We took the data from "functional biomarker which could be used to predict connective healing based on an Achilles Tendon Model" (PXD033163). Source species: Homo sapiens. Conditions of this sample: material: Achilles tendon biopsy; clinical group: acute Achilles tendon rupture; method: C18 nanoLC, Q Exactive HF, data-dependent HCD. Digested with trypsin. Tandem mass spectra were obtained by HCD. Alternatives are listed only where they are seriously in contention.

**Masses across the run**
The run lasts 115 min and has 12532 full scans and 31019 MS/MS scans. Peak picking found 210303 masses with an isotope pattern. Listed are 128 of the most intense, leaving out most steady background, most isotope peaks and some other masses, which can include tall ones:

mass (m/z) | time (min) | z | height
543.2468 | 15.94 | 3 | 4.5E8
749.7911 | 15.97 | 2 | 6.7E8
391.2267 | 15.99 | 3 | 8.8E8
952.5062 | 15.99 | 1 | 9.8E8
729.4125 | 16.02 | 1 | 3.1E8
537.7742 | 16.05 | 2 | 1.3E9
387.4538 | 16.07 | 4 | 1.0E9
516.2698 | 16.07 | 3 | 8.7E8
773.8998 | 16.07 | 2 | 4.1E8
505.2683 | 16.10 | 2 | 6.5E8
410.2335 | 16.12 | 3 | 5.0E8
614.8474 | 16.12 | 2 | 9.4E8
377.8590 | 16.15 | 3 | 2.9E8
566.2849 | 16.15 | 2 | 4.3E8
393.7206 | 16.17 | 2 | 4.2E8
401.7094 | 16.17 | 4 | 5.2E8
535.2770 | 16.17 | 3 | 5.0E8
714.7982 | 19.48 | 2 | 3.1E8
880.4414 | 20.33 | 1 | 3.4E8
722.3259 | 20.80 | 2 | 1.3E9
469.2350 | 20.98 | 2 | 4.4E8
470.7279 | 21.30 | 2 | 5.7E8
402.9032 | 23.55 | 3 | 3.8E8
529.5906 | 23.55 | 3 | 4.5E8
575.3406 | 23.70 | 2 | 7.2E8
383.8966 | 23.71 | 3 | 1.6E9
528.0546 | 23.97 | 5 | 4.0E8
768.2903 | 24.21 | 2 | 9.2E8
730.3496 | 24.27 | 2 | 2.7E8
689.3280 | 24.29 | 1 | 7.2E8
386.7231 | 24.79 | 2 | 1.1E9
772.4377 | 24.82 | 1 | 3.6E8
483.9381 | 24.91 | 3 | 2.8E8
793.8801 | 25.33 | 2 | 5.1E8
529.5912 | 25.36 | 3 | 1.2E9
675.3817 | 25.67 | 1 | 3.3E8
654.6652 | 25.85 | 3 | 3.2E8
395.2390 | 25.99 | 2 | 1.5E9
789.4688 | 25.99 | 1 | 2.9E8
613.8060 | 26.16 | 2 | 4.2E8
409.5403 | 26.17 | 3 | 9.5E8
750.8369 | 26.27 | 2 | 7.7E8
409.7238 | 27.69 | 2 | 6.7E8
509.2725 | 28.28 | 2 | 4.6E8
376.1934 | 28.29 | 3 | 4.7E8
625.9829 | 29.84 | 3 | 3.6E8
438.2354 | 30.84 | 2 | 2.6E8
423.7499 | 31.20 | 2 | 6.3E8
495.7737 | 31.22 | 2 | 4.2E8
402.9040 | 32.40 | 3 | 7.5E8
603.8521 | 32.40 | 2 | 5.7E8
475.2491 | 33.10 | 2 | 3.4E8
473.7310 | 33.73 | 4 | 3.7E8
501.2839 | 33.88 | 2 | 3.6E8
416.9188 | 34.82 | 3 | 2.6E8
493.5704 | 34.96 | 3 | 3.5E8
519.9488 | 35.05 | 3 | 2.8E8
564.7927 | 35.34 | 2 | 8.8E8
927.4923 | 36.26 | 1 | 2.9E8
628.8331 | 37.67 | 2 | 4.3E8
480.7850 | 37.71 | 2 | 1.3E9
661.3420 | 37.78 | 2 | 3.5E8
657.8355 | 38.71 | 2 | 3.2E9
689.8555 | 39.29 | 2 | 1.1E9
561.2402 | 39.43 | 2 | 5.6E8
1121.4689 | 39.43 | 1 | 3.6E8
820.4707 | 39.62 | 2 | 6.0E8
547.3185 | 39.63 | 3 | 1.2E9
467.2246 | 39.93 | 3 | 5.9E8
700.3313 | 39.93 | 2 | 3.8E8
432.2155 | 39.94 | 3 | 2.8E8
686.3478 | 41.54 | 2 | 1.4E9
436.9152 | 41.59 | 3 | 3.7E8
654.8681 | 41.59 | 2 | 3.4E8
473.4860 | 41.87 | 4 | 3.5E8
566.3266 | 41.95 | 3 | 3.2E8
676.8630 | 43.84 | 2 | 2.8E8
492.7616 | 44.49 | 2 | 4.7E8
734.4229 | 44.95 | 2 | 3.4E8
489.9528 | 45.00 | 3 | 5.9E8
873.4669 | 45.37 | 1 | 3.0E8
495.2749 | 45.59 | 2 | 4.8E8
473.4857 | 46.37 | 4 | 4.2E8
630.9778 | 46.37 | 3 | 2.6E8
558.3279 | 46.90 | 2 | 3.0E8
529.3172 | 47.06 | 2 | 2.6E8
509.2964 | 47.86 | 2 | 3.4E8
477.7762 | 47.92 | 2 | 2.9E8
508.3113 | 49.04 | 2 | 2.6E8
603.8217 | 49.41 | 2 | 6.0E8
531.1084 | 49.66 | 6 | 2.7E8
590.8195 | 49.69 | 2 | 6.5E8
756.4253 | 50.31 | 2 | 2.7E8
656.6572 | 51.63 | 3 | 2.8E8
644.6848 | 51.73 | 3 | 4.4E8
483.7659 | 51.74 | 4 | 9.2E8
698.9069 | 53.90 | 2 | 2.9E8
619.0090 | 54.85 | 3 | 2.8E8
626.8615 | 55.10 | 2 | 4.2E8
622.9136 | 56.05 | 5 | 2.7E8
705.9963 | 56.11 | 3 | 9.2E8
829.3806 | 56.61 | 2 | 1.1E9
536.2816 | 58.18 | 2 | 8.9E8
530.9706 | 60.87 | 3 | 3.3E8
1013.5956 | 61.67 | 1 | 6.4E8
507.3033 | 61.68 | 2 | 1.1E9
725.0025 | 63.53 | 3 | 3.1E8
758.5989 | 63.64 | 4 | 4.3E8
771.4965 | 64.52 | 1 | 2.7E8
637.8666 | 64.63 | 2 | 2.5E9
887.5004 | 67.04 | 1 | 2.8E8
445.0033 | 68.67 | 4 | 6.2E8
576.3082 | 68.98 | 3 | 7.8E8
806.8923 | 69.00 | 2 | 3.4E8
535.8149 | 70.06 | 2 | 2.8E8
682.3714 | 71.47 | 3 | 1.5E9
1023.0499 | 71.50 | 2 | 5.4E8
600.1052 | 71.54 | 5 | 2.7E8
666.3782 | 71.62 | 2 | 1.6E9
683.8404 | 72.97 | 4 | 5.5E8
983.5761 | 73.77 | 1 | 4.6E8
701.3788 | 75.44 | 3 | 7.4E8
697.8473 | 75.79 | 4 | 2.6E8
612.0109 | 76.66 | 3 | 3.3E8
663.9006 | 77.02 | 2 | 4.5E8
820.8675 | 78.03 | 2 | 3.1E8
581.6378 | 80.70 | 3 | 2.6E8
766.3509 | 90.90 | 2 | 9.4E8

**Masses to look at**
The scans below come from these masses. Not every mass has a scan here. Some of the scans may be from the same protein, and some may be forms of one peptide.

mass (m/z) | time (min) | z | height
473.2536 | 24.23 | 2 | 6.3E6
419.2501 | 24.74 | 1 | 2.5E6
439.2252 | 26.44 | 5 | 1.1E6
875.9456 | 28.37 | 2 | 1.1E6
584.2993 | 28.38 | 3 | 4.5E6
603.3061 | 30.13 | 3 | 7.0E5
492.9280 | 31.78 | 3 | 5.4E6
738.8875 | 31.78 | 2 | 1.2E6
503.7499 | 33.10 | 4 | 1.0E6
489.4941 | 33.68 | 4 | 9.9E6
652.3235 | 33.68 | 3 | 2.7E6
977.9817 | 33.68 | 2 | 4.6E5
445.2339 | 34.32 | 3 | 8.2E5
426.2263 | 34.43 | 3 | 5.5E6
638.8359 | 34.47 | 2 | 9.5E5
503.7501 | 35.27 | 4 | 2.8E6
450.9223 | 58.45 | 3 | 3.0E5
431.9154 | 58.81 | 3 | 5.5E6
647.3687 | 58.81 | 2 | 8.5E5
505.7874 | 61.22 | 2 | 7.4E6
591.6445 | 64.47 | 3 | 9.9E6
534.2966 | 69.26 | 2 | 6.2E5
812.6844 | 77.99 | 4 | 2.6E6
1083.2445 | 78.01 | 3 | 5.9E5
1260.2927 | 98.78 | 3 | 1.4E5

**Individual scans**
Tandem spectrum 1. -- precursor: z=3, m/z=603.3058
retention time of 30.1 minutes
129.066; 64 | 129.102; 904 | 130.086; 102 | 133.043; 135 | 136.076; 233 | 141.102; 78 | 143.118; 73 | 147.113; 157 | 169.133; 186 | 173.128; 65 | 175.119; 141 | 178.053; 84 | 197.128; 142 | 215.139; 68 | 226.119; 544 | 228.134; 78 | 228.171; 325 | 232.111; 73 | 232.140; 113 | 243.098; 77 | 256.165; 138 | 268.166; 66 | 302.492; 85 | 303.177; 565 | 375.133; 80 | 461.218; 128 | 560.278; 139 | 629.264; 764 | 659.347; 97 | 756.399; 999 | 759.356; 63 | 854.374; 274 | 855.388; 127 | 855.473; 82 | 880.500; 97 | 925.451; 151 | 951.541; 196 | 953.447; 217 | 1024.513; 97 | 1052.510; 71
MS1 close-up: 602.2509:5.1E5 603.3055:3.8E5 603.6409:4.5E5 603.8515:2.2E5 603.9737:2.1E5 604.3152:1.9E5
Hits:
- [+57.0215]-DRDGQPQVVPVAADQR: 40%
- DRD[+57.0215]GQPQVVPVAADQR: 10%
- D[+57.0215]RDGQPQVVPVAADQR: 10%
The doubt is over which residue is modified.
Source protein: Tenascin-X (TNXB, P22105), if the peptide is right
Fragment annotation (top candidate):
169.133 int. VP-CO
175.119 y1
197.128 int. VP
226.119 int. QP
228.134 int. QV
268.166 int. PVA
303.177 y2
560.278 y5
629.264 b5
659.347 y6
756.399 y7
854.374 b7
855.473 y8
925.451 a8
953.447 b8
1024.513 a9
1052.510 b9

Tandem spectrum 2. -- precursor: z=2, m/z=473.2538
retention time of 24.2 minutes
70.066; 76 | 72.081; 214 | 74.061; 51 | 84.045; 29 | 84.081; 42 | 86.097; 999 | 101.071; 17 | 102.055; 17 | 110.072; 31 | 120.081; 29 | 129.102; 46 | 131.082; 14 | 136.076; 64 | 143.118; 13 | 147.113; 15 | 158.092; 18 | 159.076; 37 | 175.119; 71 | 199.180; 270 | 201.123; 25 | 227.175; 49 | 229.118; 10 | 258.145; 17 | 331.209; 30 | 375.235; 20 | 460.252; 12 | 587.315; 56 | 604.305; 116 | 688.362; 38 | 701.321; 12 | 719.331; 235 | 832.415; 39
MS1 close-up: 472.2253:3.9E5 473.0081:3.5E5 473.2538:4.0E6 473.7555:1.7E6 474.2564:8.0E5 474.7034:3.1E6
Hits:
- TGVTPDSLR: 75%
Source protein: Tenascin-X (TNXB, P22105), if the peptide is right
Fragment annotation:
70.066 immonium P
72.081 immonium V
74.061 a1
86.097 immonium L/I
131.082 a2
158.092 y1-NH3
159.076 b2
175.119 y1
201.123 int. VT
258.145 b3
375.235 y3
587.315 y5
688.362 y6

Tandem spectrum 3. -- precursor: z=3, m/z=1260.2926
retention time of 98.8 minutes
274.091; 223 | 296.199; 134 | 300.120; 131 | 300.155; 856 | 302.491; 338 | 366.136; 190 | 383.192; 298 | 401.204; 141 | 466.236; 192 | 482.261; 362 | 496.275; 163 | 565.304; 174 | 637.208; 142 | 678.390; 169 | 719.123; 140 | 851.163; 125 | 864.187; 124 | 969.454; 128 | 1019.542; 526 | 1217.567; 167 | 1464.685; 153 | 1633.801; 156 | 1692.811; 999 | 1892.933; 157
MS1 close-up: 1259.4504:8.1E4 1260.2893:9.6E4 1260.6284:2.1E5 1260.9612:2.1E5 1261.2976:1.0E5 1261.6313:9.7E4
Hits:
- LGELTVTDATPDSLSLSWTVPEGQFDH[+57.0215]FLVQYR: 40%
Source protein: Tenascin-X (TNXB, P22105), if the peptide is right
Fragment annotation:
300.120 int. PDS
300.155 b3
383.192 int. VPEG
401.204 int. GELT
466.236 y3
496.275 b5-H2O
565.304 y4
678.390 y5
1019.542 y7
1692.811 y13
1892.933 y15

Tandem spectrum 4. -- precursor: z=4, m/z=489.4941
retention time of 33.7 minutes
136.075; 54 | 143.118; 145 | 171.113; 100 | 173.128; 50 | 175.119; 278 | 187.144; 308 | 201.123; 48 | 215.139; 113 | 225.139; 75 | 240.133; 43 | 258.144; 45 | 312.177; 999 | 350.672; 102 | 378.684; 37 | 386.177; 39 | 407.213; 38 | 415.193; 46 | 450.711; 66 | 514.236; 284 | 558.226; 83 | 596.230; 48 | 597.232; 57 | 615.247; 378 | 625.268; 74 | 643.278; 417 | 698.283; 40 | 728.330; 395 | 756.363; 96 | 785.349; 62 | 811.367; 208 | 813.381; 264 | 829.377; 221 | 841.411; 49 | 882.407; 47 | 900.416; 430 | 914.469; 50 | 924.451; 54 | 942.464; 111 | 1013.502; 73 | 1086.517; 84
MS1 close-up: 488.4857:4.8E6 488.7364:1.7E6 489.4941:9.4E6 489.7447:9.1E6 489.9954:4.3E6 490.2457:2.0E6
Hits:
- IGGDRNDITLSGLESDHR: 99%
Source protein: Tenascin-X (TNXB, P22105)
Fragment annotation:
143.118 a2
171.113 b2
173.128 int. LS-CO
175.119 y1
187.144 int. IT-CO
201.123 int. LS
215.139 int. IT
240.133 int. LSG-H2O
258.144 int. LSG
312.177 y2
378.684 y6++
386.177 int. DRN
450.711 y8++
514.236 y4
625.268 y5-H2O
643.278 y5
728.330 b7
756.363 y6
813.381 y7
841.411 b8
882.407 y8-H2O
900.416 y8
914.469 a9
924.451 b9-H2O
942.464 b9
1013.502 y9

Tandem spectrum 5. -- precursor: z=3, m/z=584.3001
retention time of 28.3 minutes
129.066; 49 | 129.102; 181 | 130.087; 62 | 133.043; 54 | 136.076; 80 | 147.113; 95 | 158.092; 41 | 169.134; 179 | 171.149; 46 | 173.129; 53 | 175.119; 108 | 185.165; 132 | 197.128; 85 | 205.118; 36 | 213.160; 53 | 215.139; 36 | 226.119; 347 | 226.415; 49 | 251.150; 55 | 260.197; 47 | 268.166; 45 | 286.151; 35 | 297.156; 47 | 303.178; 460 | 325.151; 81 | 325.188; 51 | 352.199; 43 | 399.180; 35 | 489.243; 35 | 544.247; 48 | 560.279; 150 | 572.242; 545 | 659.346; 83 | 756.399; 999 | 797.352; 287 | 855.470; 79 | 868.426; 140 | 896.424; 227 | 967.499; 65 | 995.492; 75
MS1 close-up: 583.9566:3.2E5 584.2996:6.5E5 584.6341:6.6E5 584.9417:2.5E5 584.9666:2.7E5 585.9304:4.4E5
Hits:
- DRDGQPQVVPVAADQR: 99%
Source protein: Tenascin-X (TNXB, P22105)
Fragment annotation:
158.092 y1-NH3
169.134 int. VP-CO
175.119 y1
197.128 int. VP
226.119 int. QP
268.166 int. PVA
286.151 y2-NH3
303.178 y2
325.188 int. PQV
399.180 b7++
489.243 y4
544.247 a5
560.279 y5
572.242 b5
659.346 y6
756.399 y7
797.352 b7
855.470 y8
868.426 a8
896.424 b8
967.499 a9
995.492 b9

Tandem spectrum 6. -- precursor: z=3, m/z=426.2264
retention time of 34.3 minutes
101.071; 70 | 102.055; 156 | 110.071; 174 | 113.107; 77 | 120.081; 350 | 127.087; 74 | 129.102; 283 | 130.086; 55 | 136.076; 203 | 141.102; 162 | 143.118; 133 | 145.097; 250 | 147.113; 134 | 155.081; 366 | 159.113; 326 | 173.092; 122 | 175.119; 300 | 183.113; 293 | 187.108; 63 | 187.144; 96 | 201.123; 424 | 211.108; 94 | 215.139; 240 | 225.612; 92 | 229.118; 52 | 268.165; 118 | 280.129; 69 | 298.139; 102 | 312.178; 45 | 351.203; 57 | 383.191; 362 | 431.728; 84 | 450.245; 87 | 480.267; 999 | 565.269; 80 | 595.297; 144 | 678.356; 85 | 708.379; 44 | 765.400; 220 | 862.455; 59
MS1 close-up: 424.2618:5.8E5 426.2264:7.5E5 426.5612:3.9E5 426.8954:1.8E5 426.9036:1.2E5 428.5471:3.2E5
Hits:
- EVSVPGLDPAHR: 99%
Source protein: Tenascin-X (TNXB, P22105)
Fragment annotation:
102.055 a1
110.071 immonium H
127.087 int. PG-CO
155.081 int. PG
159.113 int. VS-CO
175.119 y1
187.108 int. VS
201.123 a2
211.108 b2-H2O
229.118 b2
268.165 int. PGL
298.139 b3-H2O
312.178 y2
383.191 int. PGLD
431.728 y8++
480.267 y4
595.297 y5
708.379 y6
765.400 y7
862.455 y8

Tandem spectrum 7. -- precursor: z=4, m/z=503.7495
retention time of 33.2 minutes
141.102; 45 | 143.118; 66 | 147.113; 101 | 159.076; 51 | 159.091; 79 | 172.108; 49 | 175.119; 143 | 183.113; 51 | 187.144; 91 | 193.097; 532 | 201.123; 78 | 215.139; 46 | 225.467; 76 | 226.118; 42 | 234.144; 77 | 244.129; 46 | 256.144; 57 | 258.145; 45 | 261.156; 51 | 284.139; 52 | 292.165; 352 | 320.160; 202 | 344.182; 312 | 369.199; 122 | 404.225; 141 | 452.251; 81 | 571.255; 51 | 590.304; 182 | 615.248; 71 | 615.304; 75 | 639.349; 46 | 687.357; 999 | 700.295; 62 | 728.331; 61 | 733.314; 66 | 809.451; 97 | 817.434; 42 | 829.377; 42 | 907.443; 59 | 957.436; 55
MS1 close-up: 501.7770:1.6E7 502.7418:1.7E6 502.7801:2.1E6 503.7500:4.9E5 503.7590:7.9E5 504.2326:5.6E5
Hits:
- IGGDRNDITLSGLESDH[+57.0215]R: 40%
Source protein: Tenascin-X (TNXB, P22105), if the peptide is right
Fragment annotation:
143.118 a2
175.119 y1
369.199 y2
571.255 y4
700.295 y5
728.331 b7
957.436 y8

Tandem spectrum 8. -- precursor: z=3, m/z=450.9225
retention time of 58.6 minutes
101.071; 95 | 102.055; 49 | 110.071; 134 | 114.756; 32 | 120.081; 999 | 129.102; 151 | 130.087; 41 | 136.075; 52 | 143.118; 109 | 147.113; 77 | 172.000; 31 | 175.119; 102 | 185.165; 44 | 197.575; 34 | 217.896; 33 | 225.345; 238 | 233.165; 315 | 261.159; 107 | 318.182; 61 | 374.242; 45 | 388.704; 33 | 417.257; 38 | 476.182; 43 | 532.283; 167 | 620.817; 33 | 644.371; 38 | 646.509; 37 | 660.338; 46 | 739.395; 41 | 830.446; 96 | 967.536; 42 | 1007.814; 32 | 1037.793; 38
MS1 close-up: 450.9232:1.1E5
Hits:
- FLLFGIQDGK[+57.0215]R: 70%
Source protein: Tenascin-X (TNXB, P22105), if the peptide is right
Fragment annotation:
101.071 immonium Q
120.081 immonium F
175.119 y1
233.165 a2
261.159 b2
318.182 int. LFG
374.242 b3
417.257 y3
532.283 y4
660.338 y5
830.446 y7

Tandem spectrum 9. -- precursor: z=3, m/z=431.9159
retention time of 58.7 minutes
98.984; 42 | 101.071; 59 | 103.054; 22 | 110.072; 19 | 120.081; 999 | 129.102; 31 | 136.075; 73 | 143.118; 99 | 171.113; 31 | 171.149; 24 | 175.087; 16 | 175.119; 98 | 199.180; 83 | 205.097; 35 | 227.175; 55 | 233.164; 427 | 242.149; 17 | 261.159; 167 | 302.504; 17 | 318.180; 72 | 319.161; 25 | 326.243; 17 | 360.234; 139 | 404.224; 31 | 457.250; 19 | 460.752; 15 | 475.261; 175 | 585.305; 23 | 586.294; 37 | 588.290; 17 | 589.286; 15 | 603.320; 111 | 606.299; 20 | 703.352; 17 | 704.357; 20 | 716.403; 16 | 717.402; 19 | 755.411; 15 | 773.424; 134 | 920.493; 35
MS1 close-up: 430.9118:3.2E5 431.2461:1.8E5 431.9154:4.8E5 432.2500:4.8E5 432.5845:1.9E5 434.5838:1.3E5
Hits:
- FLLFGIQDGKR: 99%
Source protein: Tenascin-X (TNXB, P22105)
Fragment annotation:
101.071 immonium Q
120.081 immonium F
143.118 int. GI-CO
171.113 int. GI
175.119 y1
199.180 int. LL-CO
205.097 int. FG
227.175 int. LL
233.164 a2
242.149 int. IQ
261.159 b2
318.180 int. LFG
360.234 y3
457.250 y4-H2O
460.752 y8++
475.261 y4
585.305 y5-H2O
586.294 y5-NH3
603.320 y5
716.403 y6
755.411 y7-H2O
773.424 y7
920.493 y8

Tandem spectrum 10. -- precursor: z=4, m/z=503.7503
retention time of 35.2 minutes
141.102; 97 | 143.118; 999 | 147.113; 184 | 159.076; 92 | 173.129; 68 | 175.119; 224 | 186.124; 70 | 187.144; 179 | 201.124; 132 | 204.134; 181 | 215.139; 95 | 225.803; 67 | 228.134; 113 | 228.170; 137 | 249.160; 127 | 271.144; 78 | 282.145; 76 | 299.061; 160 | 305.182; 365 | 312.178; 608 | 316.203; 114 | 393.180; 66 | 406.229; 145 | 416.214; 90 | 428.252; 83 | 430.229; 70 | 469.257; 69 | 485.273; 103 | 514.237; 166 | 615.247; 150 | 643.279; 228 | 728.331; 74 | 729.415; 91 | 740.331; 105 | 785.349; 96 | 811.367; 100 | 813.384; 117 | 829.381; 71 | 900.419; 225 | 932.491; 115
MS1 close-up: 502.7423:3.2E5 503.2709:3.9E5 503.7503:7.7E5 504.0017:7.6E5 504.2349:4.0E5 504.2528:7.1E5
Hits:
- [+57.0215]-IGGDRNDITLSGLESDHR: 35%
Source protein: Tenascin-X (TNXB, P22105), if the peptide is right
Fragment annotation:
143.118 a1
173.129 int. LS-CO
175.119 y1
187.144 int. IT-CO
201.124 int. LS
215.139 int. IT
228.134 b2
312.178 y2
393.180 b7++
514.237 y4
643.279 y5
785.349 b7
813.384 y7
900.419 y8

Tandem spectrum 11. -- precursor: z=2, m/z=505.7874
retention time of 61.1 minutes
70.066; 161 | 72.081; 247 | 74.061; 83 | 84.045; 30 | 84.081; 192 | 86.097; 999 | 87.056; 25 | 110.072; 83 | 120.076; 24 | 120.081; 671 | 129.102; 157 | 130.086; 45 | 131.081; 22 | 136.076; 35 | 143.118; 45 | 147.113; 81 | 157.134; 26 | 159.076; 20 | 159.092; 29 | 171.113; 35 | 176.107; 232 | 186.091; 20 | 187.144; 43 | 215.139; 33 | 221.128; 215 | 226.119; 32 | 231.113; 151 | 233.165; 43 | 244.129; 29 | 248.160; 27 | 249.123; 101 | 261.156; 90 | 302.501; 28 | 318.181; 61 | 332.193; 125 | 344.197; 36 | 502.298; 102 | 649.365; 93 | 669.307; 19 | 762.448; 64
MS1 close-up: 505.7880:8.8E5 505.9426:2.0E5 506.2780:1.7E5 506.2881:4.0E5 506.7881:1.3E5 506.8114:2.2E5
Hits:
- FTLFGIANK: 99%
Source protein: Tenascin-X (TNXB, P22105)
Fragment annotation:
74.061 immonium T
84.081 immonium K-NH3
86.097 immonium L/I
87.056 immonium N
120.081 immonium F
129.102 y1-H2O
130.086 y1-NH3
143.118 int. GI-CO
147.113 y1
171.113 int. GI
187.144 int. TL-CO
215.139 int. TL
221.128 a2
231.113 b2-H2O
244.129 y2-NH3
249.123 b2
261.156 y2
318.181 int. LFG
332.193 y3
344.197 b3-H2O
502.298 y5
649.365 y6
762.448 y7

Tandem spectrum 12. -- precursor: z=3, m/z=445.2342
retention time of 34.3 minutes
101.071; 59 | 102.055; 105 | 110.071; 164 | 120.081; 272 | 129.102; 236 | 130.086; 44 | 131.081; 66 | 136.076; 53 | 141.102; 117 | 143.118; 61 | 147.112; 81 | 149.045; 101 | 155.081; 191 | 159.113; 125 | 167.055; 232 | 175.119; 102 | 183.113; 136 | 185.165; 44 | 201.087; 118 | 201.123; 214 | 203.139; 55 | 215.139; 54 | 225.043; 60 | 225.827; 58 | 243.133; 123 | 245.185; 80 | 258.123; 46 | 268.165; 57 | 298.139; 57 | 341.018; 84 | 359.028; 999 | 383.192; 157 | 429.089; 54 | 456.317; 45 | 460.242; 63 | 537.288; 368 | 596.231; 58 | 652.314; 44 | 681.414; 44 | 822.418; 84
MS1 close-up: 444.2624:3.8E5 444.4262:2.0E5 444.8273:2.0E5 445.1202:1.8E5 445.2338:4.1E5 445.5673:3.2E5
Hits:
- EVSVPGLDPAH[+57.0215]R: 40%
Source protein: Tenascin-X (TNXB, P22105), if the peptide is right
Fragment annotation:
102.055 a1
110.071 immonium H
175.119 y1
201.123 a2
268.165 int. PGL
298.139 b3-H2O
383.192 int. PGLD
460.242 y8++
537.288 y4
652.314 y5
822.418 y7

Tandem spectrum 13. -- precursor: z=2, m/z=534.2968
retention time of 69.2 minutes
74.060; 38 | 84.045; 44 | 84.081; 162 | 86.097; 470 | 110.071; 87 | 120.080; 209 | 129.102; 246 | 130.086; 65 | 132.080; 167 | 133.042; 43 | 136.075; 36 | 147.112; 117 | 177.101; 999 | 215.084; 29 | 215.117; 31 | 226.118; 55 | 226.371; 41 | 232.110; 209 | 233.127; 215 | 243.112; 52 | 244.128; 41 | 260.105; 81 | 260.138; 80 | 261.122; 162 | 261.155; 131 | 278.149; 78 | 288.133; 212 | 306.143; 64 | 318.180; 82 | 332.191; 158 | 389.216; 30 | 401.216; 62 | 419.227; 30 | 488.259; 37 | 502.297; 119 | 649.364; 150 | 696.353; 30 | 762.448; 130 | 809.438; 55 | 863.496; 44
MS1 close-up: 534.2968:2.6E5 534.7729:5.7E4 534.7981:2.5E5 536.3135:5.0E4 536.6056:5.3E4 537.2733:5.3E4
Against scan 11, this peptide measures about 57.02 Da heavier. Recurring here: scan 11's y1, y2, y3, y5, y6 and y7. Moved by the same mass: scan 11's b2 to 306.143.
Hits:
- [+57.0215]-FTLFGIANK: 85%
Source protein: Tenascin-X (TNXB, P22105)
Fragment annotation:
74.060 immonium T
84.081 immonium K-NH3
86.097 immonium L/I
120.080 immonium F
129.102 y1-H2O
130.086 y1-NH3
147.112 y1
177.101 a1
244.128 y2-NH3
261.155 y2
278.149 a2
288.133 b2-H2O
306.143 b2
318.180 int. LFG
332.191 y3
389.216 int. FGIA
401.216 b3-H2O
419.227 b3
502.297 y5
649.364 y6
762.448 y7
863.496 y8

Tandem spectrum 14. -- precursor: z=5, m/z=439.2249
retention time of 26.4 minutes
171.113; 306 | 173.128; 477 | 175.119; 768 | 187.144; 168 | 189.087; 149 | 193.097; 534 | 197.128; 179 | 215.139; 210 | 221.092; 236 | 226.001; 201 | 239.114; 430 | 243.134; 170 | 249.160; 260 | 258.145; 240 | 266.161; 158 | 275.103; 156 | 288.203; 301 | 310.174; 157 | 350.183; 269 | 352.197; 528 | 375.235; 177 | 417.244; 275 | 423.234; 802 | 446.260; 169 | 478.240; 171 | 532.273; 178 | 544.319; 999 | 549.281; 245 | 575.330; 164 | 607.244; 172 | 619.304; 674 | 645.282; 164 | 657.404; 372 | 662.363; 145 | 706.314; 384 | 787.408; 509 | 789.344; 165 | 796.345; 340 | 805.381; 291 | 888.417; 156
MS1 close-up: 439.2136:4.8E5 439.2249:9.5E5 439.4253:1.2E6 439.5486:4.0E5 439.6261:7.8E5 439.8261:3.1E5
Hits:
- VPGHEEGVTISGLEPDHKYK: 90%
Source protein: Tenascin-X (TNXB, P22105)
Fragment annotation:
197.128 b2
310.174 y2
575.330 y4
706.314 b7
787.408 y6
805.381 b8
888.417 b9-H2O

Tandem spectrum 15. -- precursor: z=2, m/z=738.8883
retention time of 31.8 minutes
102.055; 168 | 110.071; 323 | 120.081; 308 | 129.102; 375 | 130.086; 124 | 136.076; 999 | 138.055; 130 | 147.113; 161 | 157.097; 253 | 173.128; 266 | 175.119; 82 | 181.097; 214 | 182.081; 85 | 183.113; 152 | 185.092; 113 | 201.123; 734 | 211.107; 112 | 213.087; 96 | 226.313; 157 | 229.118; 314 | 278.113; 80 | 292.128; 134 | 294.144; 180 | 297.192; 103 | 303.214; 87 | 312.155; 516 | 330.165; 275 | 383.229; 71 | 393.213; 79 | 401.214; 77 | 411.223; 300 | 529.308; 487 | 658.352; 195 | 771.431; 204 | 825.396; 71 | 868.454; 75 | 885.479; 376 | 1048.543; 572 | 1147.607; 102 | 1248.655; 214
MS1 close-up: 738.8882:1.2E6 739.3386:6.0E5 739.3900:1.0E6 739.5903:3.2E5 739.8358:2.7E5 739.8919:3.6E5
Hits:
- EVTVYNLEPERK: 99%
Source protein: Tenascin-X (TNXB, P22105)
Fragment annotation:
102.055 a1
129.102 y1-H2O
130.086 y1-NH3
136.076 immonium Y
147.113 y1
201.123 a2
211.107 b2-H2O
229.118 b2
278.113 int. YN
303.214 y2
312.155 b3-H2O
330.165 b3
411.223 b4-H2O
529.308 y4
658.352 y5
771.431 y6
868.454 y7-NH3
885.479 y7
1048.543 y8
1147.607 y9
1248.655 y10

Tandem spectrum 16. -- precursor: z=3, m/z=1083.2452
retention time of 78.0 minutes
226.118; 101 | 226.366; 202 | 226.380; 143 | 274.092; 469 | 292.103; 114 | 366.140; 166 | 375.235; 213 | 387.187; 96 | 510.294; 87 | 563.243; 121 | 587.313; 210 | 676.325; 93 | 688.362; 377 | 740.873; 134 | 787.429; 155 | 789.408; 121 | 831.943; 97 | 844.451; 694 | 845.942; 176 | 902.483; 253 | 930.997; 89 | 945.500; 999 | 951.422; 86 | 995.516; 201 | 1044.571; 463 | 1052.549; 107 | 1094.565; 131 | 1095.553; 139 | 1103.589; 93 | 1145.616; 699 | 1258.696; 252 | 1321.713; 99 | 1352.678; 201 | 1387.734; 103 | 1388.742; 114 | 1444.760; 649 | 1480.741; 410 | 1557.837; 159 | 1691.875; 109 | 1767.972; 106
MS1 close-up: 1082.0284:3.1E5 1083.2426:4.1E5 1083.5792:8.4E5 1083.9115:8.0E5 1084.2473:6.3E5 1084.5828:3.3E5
Hits:
- KEEPPRPEFLEQPLLGELTVTGVTPDSLR: 99%
Source protein: Tenascin-X (TNXB, P22105)
Fragment annotation:
226.118 int. QP
375.235 y3
387.187 b3
510.294 int. PLLGE
587.313 y5
688.362 y6
740.873 b12++
787.429 y7
789.408 b13++
844.451 y8
845.942 b14++
902.483 b15++
930.997 b16++
945.500 y9
995.516 b17++
1044.571 y10
1145.616 y11
1258.696 y12
1352.678 b11
1387.734 y13
1388.742 y13 iso1
1444.760 y14
1480.741 b12
1557.837 y15
1767.972 y17

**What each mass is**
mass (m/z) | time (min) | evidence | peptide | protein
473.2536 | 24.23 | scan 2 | TGVTPDSLR (uncertain) | TNXB, if the peptide is right
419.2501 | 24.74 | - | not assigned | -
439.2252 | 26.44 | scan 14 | VPGHEEGVTISGLEPDHKYK | TNXB
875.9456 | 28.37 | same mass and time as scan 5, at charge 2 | DRDGQPQVVPVAADQR | TNXB
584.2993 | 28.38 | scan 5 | DRDGQPQVVPVAADQR | TNXB
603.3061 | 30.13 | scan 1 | [+57.0215]-DRDGQPQVVPVAADQR (only a guess) | TNXB, if the peptide is right
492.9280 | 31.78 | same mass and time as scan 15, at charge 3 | EVTVYNLEPERK | TNXB
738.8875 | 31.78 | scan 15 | EVTVYNLEPERK | TNXB
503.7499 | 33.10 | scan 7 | IGGDRNDITLSGLESDH[+57.0215]R (only a guess) | TNXB, if the peptide is right
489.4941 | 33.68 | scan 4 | IGGDRNDITLSGLESDHR | TNXB
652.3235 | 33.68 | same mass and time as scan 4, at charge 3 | IGGDRNDITLSGLESDHR | TNXB
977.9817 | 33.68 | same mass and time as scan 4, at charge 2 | IGGDRNDITLSGLESDHR | TNXB
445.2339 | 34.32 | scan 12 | EVSVPGLDPAH[+57.0215]R (only a guess) | TNXB, if the peptide is right
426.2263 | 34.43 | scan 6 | EVSVPGLDPAHR | TNXB
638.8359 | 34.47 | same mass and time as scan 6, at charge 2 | EVSVPGLDPAHR | TNXB
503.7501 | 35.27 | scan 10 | [+57.0215]-IGGDRNDITLSGLESDHR (only a guess) | TNXB, if the peptide is right
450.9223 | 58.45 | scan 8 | FLLFGIQDGK[+57.0215]R (uncertain) | TNXB, if the peptide is right
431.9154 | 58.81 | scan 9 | FLLFGIQDGKR | TNXB
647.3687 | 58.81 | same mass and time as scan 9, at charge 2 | FLLFGIQDGKR | TNXB
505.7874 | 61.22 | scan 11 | FTLFGIANK | TNXB
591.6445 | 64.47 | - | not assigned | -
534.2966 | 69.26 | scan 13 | [+57.0215]-FTLFGIANK | TNXB
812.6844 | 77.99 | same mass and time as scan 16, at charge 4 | KEEPPRPEFLEQPLLGELTVTGVTPDSLR | TNXB
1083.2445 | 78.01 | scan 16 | KEEPPRPEFLEQPLLGELTVTGVTPDSLR | TNXB
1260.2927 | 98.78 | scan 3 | LGELTVTDATPDSLSLSWTVPEGQFDH[+57.0215]FLVQYR (only a guess) | TNXB, if the peptide is right

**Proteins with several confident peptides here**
- Scans 4, 5, 6, 9, 11, 13, 14, 15 and 16: 8 peptides of Tenascin-X (TNXB, P22105). These scans cover residues 1225-1233, 1250-1278, 1526-1537, 1613-1628, 1643-1653, 1828-1839, 1927-1944 and 2033-2052 of its 4244 residues. Scans 1, 2, 3, 7, 8, 10 and 12 may belong here too.